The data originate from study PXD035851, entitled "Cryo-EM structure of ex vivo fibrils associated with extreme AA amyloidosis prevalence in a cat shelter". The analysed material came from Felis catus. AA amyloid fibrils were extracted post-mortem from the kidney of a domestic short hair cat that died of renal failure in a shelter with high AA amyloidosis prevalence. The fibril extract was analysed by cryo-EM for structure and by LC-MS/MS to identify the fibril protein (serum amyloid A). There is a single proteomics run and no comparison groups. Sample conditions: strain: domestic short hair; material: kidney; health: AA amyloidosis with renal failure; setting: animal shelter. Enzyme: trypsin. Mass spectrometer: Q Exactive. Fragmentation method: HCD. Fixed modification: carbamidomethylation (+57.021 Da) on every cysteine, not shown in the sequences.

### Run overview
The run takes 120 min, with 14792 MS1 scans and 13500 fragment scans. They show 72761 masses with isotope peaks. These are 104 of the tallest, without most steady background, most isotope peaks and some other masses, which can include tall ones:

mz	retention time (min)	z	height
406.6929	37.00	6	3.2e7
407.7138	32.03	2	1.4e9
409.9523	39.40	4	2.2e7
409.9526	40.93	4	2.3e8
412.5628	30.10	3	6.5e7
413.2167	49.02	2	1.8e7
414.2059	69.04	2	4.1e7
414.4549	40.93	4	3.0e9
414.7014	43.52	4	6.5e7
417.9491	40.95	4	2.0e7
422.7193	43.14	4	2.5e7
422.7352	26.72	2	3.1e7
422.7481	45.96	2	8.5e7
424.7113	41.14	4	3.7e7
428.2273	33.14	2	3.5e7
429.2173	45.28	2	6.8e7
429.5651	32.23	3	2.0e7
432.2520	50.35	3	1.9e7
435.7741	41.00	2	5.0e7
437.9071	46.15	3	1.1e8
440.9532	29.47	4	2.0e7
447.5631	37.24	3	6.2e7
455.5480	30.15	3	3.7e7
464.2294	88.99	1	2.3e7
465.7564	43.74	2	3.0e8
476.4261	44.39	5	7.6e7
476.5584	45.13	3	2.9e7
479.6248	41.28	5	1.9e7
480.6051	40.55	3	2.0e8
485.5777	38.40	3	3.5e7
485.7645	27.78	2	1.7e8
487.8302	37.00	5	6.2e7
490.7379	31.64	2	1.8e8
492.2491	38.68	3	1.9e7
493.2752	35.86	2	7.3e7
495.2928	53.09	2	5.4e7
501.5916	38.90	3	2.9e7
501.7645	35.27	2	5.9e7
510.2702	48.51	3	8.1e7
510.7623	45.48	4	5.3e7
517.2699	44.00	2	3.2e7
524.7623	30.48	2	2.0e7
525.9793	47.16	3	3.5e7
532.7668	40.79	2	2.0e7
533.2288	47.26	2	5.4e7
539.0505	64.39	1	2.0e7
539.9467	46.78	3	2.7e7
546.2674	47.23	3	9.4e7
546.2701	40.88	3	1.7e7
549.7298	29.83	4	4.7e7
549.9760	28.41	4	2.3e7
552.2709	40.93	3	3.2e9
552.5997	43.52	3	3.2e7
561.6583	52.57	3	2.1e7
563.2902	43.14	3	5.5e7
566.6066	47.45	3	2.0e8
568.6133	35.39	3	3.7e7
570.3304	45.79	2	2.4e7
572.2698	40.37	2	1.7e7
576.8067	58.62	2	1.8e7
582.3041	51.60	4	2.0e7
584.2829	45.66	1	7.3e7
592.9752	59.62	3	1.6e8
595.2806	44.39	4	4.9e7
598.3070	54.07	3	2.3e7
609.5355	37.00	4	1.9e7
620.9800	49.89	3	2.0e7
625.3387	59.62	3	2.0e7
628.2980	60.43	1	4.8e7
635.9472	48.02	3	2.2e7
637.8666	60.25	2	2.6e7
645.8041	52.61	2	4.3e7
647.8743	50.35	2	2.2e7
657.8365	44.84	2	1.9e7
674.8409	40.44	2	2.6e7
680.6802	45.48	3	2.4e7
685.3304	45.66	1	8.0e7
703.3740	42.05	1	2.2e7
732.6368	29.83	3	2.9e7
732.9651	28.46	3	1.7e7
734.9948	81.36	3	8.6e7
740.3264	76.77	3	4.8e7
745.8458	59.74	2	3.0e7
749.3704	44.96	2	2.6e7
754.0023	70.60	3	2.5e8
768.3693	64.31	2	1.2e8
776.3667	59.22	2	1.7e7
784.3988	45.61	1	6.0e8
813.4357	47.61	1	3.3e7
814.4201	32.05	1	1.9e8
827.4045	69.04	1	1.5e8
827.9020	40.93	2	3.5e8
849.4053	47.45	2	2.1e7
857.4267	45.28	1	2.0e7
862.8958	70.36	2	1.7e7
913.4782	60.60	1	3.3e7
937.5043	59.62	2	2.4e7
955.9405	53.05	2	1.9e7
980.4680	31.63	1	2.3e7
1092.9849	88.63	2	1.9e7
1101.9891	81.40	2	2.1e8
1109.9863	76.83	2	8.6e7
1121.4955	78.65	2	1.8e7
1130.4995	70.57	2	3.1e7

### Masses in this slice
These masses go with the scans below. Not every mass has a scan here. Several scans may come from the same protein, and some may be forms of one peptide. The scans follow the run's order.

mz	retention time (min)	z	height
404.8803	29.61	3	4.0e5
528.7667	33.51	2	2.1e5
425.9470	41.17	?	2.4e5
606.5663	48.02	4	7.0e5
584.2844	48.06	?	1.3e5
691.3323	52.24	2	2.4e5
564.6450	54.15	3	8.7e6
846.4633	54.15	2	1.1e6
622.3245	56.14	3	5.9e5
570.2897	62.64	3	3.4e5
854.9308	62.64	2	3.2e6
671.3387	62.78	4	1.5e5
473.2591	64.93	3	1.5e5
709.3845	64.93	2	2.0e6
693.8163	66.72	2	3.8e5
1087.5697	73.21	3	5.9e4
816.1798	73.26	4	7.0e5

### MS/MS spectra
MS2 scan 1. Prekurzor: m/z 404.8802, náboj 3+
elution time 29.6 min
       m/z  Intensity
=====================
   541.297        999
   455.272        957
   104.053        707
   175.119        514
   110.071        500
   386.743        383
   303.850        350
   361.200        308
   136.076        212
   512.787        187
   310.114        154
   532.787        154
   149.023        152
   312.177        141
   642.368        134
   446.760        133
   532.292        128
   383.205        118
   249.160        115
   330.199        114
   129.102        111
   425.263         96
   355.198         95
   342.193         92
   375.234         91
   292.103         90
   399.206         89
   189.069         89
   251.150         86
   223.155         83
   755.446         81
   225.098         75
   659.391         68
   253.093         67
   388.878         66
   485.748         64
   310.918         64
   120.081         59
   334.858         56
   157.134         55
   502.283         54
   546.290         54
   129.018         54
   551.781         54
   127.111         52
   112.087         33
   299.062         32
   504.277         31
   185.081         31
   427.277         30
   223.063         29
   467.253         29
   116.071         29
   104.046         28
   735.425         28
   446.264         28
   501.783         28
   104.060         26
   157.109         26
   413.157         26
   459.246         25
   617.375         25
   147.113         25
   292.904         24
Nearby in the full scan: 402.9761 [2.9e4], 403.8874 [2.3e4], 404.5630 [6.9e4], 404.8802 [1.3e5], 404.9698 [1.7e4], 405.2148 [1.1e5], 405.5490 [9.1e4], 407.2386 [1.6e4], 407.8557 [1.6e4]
Peptide candidates:
#1 MGDHLTNLRR, 99%
Ion assignments: 175.119 (y1) | 659.391 (y5) | 330.199 (y5²⁺) | 386.743 (y6²⁺) | 455.272 (y7²⁺) | 303.850 (y7³⁺) | 512.787 (y8²⁺) | 342.193 (y8³⁺) | 541.297 (y9²⁺) | 361.200 (y9³⁺) | 189.069 (b2) | 157.109 (y1-H2O) | 427.277 (y3-NH3) | 642.368 (y5-NH3) | 755.446 (y6-NH3) | 446.264 (y7-H2O²⁺) | 446.760 (y7-NH3²⁺) | 504.277 (y8-NH3²⁺) | 532.292 (y9-H2O²⁺) | 532.787 (y9-NH3²⁺) | 399.206 (prec-NH3³⁺) | 223.155 (internal HL-CO) | 225.098 (internal DH-CO) | 251.150 (internal HL) | 253.093 (internal DH) | 310.114 (internal GDH) | 104.053 (imm M) | 110.071 (imm H) | 112.087 (imm R-NH3)

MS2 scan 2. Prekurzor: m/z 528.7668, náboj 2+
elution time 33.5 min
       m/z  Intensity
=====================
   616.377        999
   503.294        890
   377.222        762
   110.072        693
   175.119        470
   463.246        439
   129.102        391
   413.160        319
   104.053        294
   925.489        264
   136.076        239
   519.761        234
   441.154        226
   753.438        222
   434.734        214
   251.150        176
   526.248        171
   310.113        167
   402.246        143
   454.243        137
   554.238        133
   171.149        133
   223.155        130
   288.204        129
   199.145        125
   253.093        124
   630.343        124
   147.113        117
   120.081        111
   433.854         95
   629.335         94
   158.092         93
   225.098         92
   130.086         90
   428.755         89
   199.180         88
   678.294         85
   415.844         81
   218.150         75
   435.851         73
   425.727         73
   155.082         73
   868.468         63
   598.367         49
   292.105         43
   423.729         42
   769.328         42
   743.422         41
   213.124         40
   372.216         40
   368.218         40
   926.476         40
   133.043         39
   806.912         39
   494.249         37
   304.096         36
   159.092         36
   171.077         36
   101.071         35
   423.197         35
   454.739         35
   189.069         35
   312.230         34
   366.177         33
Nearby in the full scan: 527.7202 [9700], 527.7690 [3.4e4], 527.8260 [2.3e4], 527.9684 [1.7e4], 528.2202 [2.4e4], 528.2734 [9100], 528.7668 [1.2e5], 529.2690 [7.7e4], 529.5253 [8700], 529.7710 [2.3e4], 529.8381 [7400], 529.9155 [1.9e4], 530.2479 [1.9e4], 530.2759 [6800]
Relative to scan 1, the neutral mass is about 156.10 Da lighter. Shared peaks include that scan's b2 and y1. Moved by the same mass, divided by the ion's charge: that scan's y5 to 503.294 (y4 here), y7²⁺ to 377.222 (y6²⁺ here), y8²⁺ to 434.734 (y7²⁺ here), y9²⁺ to 463.246 (y8²⁺ here).
Peptide candidates:
#1 MGDHLTNLR, 99%
Ion assignments: 175.119 (y1) | 288.204 (y2) | 402.246 (y3) | 503.294 (y4) | 616.377 (y5) | 753.438 (y6) | 377.222 (y6²⁺) | 868.468 (y7) | 434.734 (y7²⁺) | 925.489 (y8) | 463.246 (y8²⁺) | 189.069 (b2) | 304.096 (b3) | 441.154 (b4) | 554.238 (b5) | 769.328 (b7) | 158.092 (y1-NH3) | 598.367 (y5-H2O) | 368.218 (y6-H2O²⁺) | 425.727 (y7-H2O²⁺) | 454.243 (y8-H2O²⁺) | 413.160 (a4) | 526.248 (a5) | 519.761 (prec-H2O²⁺) | 223.155 (internal HL-CO) | 225.098 (internal DH-CO) | 251.150 (internal HL) | 253.093 (internal DH) | 310.113 (internal GDH) | 366.177 (internal DHL) | 423.197 (internal GDHL) | 104.053 (imm M) | 110.072 (imm H)

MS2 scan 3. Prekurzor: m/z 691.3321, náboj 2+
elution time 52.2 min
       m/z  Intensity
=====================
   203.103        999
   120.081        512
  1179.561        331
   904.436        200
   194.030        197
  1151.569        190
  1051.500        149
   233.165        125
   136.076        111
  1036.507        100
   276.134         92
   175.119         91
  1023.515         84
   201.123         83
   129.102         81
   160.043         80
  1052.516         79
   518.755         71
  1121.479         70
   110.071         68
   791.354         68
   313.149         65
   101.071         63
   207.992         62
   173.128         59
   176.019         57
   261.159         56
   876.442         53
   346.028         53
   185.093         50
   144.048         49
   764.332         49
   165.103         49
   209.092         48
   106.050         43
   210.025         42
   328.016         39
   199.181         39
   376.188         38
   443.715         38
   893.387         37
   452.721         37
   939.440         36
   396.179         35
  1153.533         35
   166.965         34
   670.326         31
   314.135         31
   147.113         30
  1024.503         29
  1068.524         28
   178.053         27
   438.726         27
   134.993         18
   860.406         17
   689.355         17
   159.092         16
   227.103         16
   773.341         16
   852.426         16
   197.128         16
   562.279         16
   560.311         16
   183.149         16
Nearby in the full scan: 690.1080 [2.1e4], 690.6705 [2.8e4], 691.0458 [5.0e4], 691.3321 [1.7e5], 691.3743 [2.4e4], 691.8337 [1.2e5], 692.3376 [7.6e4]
Peptide candidates:
#1 FRCPETLFQPS, 99%
Ion assignments: 106.050 (y1) | 203.103 (y2) | 791.354 (b6) | 396.179 (b6²⁺) | 904.436 (b7) | 452.721 (b7²⁺) | 1051.500 (b8) | 1179.561 (b9) | 185.093 (y2-H2O) | 313.149 (y3-H2O) | 314.135 (y3-NH3) | 773.341 (b6-H2O) | 443.715 (b7-H2O²⁺) | 876.442 (a7) | 1023.515 (a8) | 1151.569 (a9) | 209.092 (internal PE-H2O) | 227.103 (internal PE) | 233.165 (internal LF-CO) | 261.159 (internal LF) | 276.134 (internal FQ) | 101.071 (imm Q) | 120.081 (imm F)

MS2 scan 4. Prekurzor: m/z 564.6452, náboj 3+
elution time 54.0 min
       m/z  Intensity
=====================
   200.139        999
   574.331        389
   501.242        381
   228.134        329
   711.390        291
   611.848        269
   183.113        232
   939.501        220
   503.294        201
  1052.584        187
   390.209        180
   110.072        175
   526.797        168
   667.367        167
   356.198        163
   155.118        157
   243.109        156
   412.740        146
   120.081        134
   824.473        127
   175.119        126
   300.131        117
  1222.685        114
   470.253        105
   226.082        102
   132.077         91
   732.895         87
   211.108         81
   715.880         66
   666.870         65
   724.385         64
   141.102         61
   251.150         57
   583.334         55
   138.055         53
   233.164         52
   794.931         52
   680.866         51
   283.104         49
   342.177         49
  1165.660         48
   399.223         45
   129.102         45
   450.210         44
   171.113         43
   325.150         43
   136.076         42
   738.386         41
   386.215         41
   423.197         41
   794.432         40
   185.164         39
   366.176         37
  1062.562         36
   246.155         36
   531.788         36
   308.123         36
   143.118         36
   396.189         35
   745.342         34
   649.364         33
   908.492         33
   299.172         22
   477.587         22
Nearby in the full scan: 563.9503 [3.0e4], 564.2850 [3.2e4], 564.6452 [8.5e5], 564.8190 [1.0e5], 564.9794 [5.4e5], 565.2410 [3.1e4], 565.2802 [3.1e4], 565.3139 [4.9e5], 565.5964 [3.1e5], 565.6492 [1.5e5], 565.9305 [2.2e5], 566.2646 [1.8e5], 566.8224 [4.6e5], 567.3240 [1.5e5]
Peptide candidates:
#1 NLNQGLLDLHALGSAR, 99%
Ion assignments: 175.119 (y1) | 246.155 (y2) | 390.209 (y4) | 503.294 (y5) | 574.331 (y6) | 711.390 (y7) | 356.198 (y7²⁺) | 824.473 (y8) | 412.740 (y8²⁺) | 939.501 (y9) | 470.253 (y9²⁺) | 1052.584 (y10) | 526.797 (y10²⁺) | 1165.660 (y11) | 583.334 (y11²⁺) | 1222.685 (y12) | 611.848 (y12²⁺) | 732.895 (y14²⁺) | 228.134 (b2) | 342.177 (b3) | 666.870 (y13-H2O²⁺) | 667.367 (y13-NH3²⁺) | 724.385 (y14-NH3²⁺) | 211.108 (b2-NH3) | 325.150 (b3-NH3) | 200.139 (a2) | 143.118 (internal GL-CO) | 171.113 (internal GL) | 243.109 (internal NQ) | 251.150 (internal LH) | 299.172 (internal QGL) | 300.131 (internal NQG) | 366.176 (internal DLH) | 399.223 (internal GLLD) | 110.072 (imm H)

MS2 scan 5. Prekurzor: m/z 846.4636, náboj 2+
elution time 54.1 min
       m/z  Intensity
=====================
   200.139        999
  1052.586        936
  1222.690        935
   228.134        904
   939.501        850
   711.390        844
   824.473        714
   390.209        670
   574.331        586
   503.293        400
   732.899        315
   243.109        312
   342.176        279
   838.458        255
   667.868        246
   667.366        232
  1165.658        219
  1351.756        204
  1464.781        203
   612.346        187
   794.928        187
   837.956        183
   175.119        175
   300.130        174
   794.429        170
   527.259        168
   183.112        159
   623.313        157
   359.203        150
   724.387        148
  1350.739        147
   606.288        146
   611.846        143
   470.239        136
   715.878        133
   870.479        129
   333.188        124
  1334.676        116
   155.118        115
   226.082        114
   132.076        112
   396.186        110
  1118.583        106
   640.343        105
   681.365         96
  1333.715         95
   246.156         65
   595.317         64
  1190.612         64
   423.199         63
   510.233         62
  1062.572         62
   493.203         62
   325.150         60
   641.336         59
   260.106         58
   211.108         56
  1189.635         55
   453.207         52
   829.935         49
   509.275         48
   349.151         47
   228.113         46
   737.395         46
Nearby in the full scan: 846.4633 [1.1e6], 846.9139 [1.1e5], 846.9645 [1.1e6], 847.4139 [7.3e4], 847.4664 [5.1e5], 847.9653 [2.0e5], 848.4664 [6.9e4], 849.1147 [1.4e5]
Same neutral mass as scan 4, at another charge and at about the same time. Shared peaks include scan 4's y7, y8, y9, y10, y11, y12, y12²⁺ and y14²⁺.
Peptide candidates:
#1 NLNQGLLDLHALGSAR, 99%
Ion assignments: 175.119 (y1) | 246.156 (y2) | 333.188 (y3) | 390.209 (y4) | 503.293 (y5) | 574.331 (y6) | 711.390 (y7) | 824.473 (y8) | 939.501 (y9) | 1052.586 (y10) | 1165.658 (y11) | 1222.690 (y12) | 611.846 (y12²⁺) | 1350.739 (y13) | 1464.781 (y14) | 732.899 (y14²⁺) | 228.134 (b2) | 342.176 (b3) | 470.239 (b4) | 527.259 (b5) | 640.343 (b6) | 1118.583 (b10) | 1189.635 (b11) | 595.317 (b11²⁺) | 1333.715 (y13-NH3) | 667.366 (y13-NH3²⁺) | 724.387 (y14-NH3²⁺) | 211.108 (b2-NH3) | 325.150 (b3-NH3) | 453.207 (b4-NH3) | 510.233 (b5-NH3) | 623.313 (b6-NH3) | 200.139 (a2) | 612.346 (a6) | 837.956 (prec-NH3²⁺) | 243.109 (internal NQ) | 300.130 (internal NQG) | 667.868 (y13-NH3²⁺ 13C) | 838.458 (prec-NH3²⁺ 13C)

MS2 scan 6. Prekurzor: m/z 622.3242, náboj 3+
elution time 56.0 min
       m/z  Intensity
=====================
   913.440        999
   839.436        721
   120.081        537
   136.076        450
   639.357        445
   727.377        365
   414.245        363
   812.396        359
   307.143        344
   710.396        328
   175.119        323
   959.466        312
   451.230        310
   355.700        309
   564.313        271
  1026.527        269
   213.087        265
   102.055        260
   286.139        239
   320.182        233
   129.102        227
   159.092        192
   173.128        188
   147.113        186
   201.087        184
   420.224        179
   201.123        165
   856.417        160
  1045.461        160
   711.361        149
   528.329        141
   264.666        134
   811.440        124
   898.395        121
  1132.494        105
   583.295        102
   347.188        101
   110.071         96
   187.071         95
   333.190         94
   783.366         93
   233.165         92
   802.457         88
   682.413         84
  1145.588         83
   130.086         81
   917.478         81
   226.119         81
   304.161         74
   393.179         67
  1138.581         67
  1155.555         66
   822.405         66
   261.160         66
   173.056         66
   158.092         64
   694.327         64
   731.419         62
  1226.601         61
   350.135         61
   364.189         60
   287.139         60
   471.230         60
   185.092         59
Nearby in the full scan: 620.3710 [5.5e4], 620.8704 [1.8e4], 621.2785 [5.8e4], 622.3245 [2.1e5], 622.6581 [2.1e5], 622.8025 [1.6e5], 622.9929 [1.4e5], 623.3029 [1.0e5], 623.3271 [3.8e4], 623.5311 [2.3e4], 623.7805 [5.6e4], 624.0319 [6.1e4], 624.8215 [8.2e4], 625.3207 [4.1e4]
Peptide candidates:
#1 RLSGPQAELGEYLFER, 99%
Ion assignments: 175.119 (y1) | 304.161 (y2) | 451.230 (y3) | 226.119 (y3²⁺) | 564.313 (y4) | 727.377 (y5) | 364.189 (y5²⁺) | 856.417 (y6) | 913.440 (y7) | 1026.527 (y8) | 1226.601 (y10) | 414.245 (b4) | 639.357 (b6) | 320.182 (b6²⁺) | 710.396 (b7) | 355.700 (b7²⁺) | 839.436 (b8) | 420.224 (b8²⁺) | 1138.581 (b11) | 158.092 (y1-NH3) | 347.188 (b7-NH3²⁺) | 822.405 (b8-NH3) | 811.440 (a8) | 173.128 (internal LS-CO) | 187.071 (internal GE) | 201.087 (internal AE) | 201.123 (internal LS) | 233.165 (internal LF-CO) | 261.160 (internal LF) | 350.135 (internal GEY) | 102.055 (imm E) | 120.081 (imm F) | 136.076 (imm Y)

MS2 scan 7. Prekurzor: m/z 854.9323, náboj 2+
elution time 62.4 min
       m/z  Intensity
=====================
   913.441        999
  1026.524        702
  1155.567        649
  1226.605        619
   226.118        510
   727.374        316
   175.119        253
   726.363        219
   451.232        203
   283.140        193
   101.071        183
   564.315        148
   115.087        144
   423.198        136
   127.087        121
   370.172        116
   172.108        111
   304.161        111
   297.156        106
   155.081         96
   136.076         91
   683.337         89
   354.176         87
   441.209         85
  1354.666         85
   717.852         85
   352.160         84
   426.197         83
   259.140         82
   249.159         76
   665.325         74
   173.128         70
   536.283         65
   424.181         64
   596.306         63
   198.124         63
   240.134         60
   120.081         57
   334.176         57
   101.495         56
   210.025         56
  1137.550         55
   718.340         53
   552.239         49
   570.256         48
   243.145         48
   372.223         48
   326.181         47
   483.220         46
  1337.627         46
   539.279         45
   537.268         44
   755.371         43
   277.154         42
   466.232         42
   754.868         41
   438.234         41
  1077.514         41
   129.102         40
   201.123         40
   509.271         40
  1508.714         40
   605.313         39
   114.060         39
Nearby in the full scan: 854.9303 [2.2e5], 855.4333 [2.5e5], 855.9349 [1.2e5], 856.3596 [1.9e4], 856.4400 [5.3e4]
Compared with scan 6, the neutral mass is about 156.10 Da lighter. The peaks in common include scan 6's y1, y2, y3, y4, y5, y7, y8 and y10. Shifted by that mass: scan 6's b8 to 683.337 (b7 here).
Peptide candidates:
#1 LSGPQAELGEYLFER, 99%
Ion assignments: 175.119 (y1) | 304.161 (y2) | 451.232 (y3) | 564.315 (y4) | 727.374 (y5) | 913.441 (y7) | 1026.524 (y8) | 1155.567 (y9) | 1226.605 (y10) | 1354.666 (y11) | 726.363 (y12²⁺) | 754.868 (y13²⁺) | 201.123 (b2) | 683.337 (b7) | 1137.550 (y9-H2O) | 1337.627 (y11-NH3) | 717.852 (y12-NH3²⁺) | 240.134 (b3-H2O) | 466.232 (b5-NH3) | 536.283 (b6-H2O) | 537.268 (b6-NH3) | 665.325 (b7-H2O) | 173.128 (a2) | 127.087 (internal GP-CO) | 155.081 (internal GP) | 198.124 (internal PQ-CO) | 226.118 (internal PQ) | 249.159 (internal YL-CO) | 277.154 (internal YL) | 283.140 (internal GPQ) | 297.156 (internal PQA) | 354.176 (internal GPQA) | 370.172 (internal SGPQ) | 426.197 (internal PQAE) | 539.279 (internal PQAEL) | 596.306 (internal PQAELG) | 101.071 (imm Q) | 120.081 (imm F) | 136.076 (imm Y) | 755.371 (y13²⁺ 13C)

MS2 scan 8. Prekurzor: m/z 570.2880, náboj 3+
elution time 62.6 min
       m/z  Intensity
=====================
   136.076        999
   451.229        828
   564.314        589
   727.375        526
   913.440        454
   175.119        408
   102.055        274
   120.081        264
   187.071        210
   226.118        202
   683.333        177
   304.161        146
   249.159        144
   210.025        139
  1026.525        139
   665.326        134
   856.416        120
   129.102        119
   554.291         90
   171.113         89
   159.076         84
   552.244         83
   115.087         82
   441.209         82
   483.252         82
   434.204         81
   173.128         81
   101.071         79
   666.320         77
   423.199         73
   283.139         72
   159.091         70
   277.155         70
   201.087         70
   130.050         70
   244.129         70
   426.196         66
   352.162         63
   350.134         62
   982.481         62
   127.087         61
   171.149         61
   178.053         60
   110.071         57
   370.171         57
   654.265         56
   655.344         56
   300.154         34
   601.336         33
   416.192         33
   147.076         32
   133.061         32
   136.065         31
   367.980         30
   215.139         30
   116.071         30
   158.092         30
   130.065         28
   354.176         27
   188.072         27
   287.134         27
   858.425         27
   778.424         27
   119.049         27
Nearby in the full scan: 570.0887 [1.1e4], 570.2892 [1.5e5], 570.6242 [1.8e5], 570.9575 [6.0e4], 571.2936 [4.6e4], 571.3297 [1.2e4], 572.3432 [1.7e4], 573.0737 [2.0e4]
The same neutral mass as scan 7, in a different charge state and at about the same time. Shared peaks include that scan's b7, y1, y2, y3, y4, y5, y7 and y8.
Peptide candidates:
#1 LSGPQAELGEYLFER, 99%
Ion assignments: 175.119 (y1) | 304.161 (y2) | 451.229 (y3) | 226.118 (y3²⁺) | 564.314 (y4) | 727.375 (y5) | 856.416 (y6) | 913.440 (y7) | 1026.525 (y8) | 483.252 (b5) | 554.291 (b6) | 683.333 (b7) | 982.481 (b10) | 158.092 (y1-NH3) | 287.134 (y2-NH3) | 434.204 (y3-NH3) | 665.326 (b7-H2O) | 173.128 (a2) | 655.344 (a7) | 159.076 (internal GE-CO) | 171.113 (internal LG) | 187.071 (internal GE) | 201.087 (internal AE) | 249.159 (internal YL-CO) | 277.155 (internal YL) | 283.139 (internal GPQ) | 300.154 (internal ELG) | 350.134 (internal GEY) | 354.176 (internal GPQA) | 370.171 (internal SGPQ) | 426.196 (internal PQAE) | 101.071 (imm Q) | 102.055 (imm E) | 120.081 (imm F) | 136.076 (imm Y) | 188.072 (internal GE 13C)

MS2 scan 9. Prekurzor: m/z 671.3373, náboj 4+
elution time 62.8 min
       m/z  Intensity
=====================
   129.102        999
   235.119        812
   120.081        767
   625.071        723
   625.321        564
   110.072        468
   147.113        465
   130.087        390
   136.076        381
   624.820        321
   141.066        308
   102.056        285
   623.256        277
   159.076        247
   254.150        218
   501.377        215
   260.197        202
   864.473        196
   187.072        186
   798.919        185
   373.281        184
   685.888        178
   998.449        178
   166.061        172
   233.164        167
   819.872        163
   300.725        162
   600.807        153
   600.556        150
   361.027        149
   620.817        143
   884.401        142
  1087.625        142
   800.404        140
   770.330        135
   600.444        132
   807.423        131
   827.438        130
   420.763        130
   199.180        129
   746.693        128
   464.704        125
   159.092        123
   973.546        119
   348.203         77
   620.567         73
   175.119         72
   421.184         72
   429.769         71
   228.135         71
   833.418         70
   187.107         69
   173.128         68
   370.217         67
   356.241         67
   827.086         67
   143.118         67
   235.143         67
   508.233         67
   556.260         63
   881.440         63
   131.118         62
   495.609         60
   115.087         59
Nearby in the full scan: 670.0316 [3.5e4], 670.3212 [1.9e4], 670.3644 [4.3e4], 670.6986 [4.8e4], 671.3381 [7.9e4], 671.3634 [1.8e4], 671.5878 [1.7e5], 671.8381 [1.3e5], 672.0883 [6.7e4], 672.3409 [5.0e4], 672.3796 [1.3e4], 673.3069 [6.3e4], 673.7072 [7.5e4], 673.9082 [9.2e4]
Peptide candidates:
#1 ADPHLCDFLENHFLDEEVKLIK, 99%
Ion assignments: 147.113 (y1) | 260.197 (y2) | 373.281 (y3) | 501.377 (y4) | 600.444 (y5) | 300.725 (y5²⁺) | 429.769 (y7²⁺) | 973.546 (y8) | 685.888 (y11²⁺) | 495.609 (y12³⁺) | 807.423 (y13²⁺) | 800.404 (y19³⁺) | 600.556 (y19⁴⁺) | 624.820 (y20⁴⁺) | 187.072 (b2) | 421.184 (b4) | 129.102 (y1-H2O) | 130.087 (y1-NH3) | 356.241 (y6-H2O²⁺) | 420.763 (y7-H2O²⁺) | 798.919 (y13-NH3²⁺) | 159.076 (a2) | 348.203 (internal PHL) | 508.233 (internal PHLC) | 623.256 (internal PHLCD) | 770.330 (internal PHLCDF) | 102.056 (imm E) | 110.072 (imm H) | 120.081 (imm F) | 600.807 (y19⁴⁺ 13C) | 625.071 (y20⁴⁺ 13C) | 625.321 (y20⁴⁺ 13C2)

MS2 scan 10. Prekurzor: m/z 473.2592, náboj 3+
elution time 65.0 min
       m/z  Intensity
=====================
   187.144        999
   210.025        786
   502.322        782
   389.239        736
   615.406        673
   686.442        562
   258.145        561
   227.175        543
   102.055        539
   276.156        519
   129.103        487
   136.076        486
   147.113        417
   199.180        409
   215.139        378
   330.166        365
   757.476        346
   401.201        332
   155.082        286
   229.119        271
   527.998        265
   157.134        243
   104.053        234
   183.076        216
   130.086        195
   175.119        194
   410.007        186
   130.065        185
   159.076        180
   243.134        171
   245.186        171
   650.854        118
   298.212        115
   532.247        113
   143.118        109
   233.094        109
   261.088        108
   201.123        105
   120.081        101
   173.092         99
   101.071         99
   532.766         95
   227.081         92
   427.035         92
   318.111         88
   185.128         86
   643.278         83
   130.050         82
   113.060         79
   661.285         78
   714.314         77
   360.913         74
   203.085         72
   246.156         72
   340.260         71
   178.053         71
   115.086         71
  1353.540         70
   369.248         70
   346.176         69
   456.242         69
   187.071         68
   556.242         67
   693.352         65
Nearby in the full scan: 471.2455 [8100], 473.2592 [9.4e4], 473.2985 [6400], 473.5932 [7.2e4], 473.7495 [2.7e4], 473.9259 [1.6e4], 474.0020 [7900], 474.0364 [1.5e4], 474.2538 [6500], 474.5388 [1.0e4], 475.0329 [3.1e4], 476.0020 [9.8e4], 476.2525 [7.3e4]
Peptide candidates:
#1 TLDAMEAALLLEK, 99%
Ion assignments: 147.113 (y1) | 276.156 (y2) | 389.239 (y3) | 502.322 (y4) | 615.406 (y5) | 686.442 (y6) | 757.476 (y7) | 215.139 (b2) | 330.166 (b3) | 401.201 (b4) | 532.247 (b5) | 661.285 (b6) | 129.103 (y1-H2O) | 130.086 (y1-NH3) | 258.145 (y2-H2O) | 643.278 (b6-H2O) | 714.314 (b7-H2O) | 187.144 (a2) | 157.134 (internal AL-CO) | 159.076 (internal DA-CO) | 185.128 (internal AL) | 187.071 (internal DA) | 199.180 (internal LL-CO) | 201.123 (internal LD-CO) | 203.085 (internal AM) | 227.175 (internal LL) | 229.119 (internal LD) | 233.094 (internal ME-CO) | 243.134 (internal LE) | 261.088 (internal ME) | 298.212 (internal ALL) | 318.111 (internal DAM) | 340.260 (internal LLL) | 369.248 (internal AALL) | 102.055 (imm E) | 104.053 (imm M)

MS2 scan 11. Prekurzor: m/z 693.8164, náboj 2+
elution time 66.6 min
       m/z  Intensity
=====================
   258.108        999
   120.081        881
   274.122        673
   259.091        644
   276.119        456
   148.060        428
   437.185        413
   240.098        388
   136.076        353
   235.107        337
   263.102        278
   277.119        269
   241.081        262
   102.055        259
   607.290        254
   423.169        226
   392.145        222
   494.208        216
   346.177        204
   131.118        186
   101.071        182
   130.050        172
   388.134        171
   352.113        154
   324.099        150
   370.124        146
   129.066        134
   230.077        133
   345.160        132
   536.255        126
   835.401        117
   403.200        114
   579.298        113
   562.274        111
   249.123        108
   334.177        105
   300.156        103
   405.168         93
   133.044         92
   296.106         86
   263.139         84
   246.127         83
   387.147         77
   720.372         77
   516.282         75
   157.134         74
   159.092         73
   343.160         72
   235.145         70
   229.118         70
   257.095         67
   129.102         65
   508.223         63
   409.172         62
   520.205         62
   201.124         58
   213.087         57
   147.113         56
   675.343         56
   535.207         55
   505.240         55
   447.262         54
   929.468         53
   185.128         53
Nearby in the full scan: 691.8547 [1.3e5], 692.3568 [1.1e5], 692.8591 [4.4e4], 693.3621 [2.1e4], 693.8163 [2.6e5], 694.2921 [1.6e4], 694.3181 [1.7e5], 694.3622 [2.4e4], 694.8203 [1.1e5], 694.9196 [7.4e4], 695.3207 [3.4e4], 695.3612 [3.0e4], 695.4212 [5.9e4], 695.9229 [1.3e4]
Peptide candidates:
#1 LCYVALDFEQE, 99%
Ion assignments: 148.060 (y1) | 276.119 (y2) | 274.122 (b2) | 437.185 (b3) | 536.255 (b4) | 607.290 (b5) | 720.372 (b6) | 835.401 (b7) | 130.050 (y1-H2O) | 258.108 (y2-H2O) | 259.091 (y2-NH3) | 387.147 (y3-H2O) | 388.134 (y3-NH3) | 535.207 (y4-NH3) | 246.127 (a2) | 579.298 (a5) | 157.134 (internal AL-CO) | 185.128 (internal AL) | 201.124 (internal LD-CO) | 229.118 (internal LD) | 235.107 (internal DF-CO) | 235.145 (internal YV-CO) | 249.123 (internal FE-CO) | 263.102 (internal DF) | 263.139 (internal YV) | 277.119 (internal FE) | 296.106 (internal CY-CO) | 300.156 (internal ALD) | 324.099 (internal CY) | 334.177 (internal YVA) | 392.145 (internal DFE) | 423.169 (internal CYV) | 447.262 (internal YVAL) | 494.208 (internal CYVA) | 520.205 (internal DFEQ) | 101.071 (imm Q) | 102.055 (imm E) | 120.081 (imm F) | 133.044 (imm C(cam)) | 136.076 (imm Y)

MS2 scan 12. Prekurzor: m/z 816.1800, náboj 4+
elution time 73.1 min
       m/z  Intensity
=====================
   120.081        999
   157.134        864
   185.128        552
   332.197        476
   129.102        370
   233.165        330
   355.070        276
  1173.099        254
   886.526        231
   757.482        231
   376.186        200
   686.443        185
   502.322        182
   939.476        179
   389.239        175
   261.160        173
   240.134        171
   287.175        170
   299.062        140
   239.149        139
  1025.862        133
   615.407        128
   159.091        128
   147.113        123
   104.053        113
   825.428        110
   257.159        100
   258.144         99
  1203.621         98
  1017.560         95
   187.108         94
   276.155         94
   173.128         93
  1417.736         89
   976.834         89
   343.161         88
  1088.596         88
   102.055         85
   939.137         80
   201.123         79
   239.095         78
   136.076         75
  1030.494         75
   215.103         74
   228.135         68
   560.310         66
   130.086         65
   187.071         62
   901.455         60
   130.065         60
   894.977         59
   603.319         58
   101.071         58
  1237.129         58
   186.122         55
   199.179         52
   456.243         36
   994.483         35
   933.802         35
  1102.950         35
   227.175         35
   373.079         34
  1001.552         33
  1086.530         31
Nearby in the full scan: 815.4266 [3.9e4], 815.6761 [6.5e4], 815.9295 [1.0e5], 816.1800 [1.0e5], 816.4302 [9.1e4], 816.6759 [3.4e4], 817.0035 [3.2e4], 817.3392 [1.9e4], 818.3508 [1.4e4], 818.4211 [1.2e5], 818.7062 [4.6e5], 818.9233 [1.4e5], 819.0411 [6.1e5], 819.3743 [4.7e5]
Peptide candidates:
#1 ALFLDVQKPSQDEWGKTLDAMEAALLLEK at M+2, 99%
Ion assignments: 147.113 (y1) | 276.155 (y2) | 389.239 (y3) | 502.322 (y4) | 615.407 (y5) | 686.443 (y6) | 757.482 (y7) | 886.526 (y8) | 1017.560 (y9) | 1088.596 (y10) | 1203.621 (y11) | 1417.736 (y13) | 894.977 (y16²⁺) | 1173.099 (y21²⁺) | 1237.129 (y22²⁺) | 939.137 (y25³⁺) | 976.834 (y26³⁺) | 1025.862 (y27³⁺) | 185.128 (b2) | 332.197 (b3) | 560.310 (b5) | 129.102 (y1-H2O) | 130.086 (y1-NH3) | 258.144 (y2-H2O) | 157.134 (a2) | 186.122 (internal GK) | 187.071 (internal DA) | 187.108 (internal DV-CO) | 199.179 (internal LL-CO) | 215.103 (internal DV) | 227.175 (internal LL) | 228.135 (internal VQ) | 233.165 (internal LF-CO) | 257.159 (internal QK) | 261.160 (internal LF) | 343.161 (internal DVQ) | 376.186 (internal FLD) | 456.243 (internal LDVQ) | 101.071 (imm Q) | 102.055 (imm E) | 104.053 (imm M) | 120.081 (imm F) | 159.091 (imm W) | 939.476 (y25³⁺ 13C)

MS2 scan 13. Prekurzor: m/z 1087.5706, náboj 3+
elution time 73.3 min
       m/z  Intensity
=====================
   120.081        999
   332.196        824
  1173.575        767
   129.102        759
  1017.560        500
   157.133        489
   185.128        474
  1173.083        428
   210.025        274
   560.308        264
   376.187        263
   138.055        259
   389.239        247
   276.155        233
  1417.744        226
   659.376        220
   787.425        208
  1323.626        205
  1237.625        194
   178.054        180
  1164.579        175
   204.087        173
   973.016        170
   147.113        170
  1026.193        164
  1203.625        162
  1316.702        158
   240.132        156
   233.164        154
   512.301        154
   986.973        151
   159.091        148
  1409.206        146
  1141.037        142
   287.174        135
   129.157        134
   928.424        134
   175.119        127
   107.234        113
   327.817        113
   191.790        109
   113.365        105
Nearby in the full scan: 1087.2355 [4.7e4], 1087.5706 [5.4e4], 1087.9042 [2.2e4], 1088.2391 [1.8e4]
Peptide candidates:
#1 ALFLDVQKPSQDEWGKTLDAMEAALLLEK at M+1, 85%
#2 none of these, 15%
Ion assignments: 147.113 (y1) | 276.155 (y2) | 389.239 (y3) | 1017.560 (y9) | 1203.625 (y11) | 1316.702 (y12) | 1417.744 (y13) | 1173.083 (y21²⁺) | 185.128 (b2) | 332.196 (b3) | 560.308 (b5) | 659.376 (b6) | 787.425 (b7) | 129.102 (y1-H2O) | 1164.579 (y21-NH3²⁺) | 157.133 (a2) | 376.187 (internal FLD) | 120.081 (imm F) | 159.091 (imm W) | 1173.575 (y21²⁺ 13C)

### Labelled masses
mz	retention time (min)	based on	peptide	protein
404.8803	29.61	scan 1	MGDHLTNLRR	FTL
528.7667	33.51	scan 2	MGDHLTNLR	FTL
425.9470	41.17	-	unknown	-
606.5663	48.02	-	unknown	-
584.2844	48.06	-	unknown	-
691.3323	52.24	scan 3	FRCPETLFQPS	a variant or close relative of ACTB
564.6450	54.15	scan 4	NLNQGLLDLHALGSAR	FTL
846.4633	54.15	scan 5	NLNQGLLDLHALGSAR	FTL
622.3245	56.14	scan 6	RLSGPQAELGEYLFER	FTL
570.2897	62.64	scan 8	LSGPQAELGEYLFER	FTL
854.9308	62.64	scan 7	LSGPQAELGEYLFER	FTL
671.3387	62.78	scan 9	ADPHLCDFLENHFLDEEVKLIK	FTL
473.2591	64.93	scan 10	TLDAMEAALLLEK	FTL
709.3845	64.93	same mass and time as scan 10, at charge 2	TLDAMEAALLLEK	FTL
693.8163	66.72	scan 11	LCYVALDFEQE	ACTB
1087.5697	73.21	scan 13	ALFLDVQKPSQDEWGKTLDAMEAALLLEK at M+1	FTL
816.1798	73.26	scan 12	ALFLDVQKPSQDEWGKTLDAMEAALLLEK at M+2	FTL

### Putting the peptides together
- Scans 1, 2, 4, 5, 6, 7, 8, 9, 10, 12 and 13: 8 peptides of Ferritin light chain (FTL, Q2MHN1). These scans cover residues 77-143 and 145-169 of its 175 residues.
- Scans 3 and 11: 2 peptides of Actin, cytoplasmic 1 (ACTB, A0ABI7WIJ4) or of its close relatives.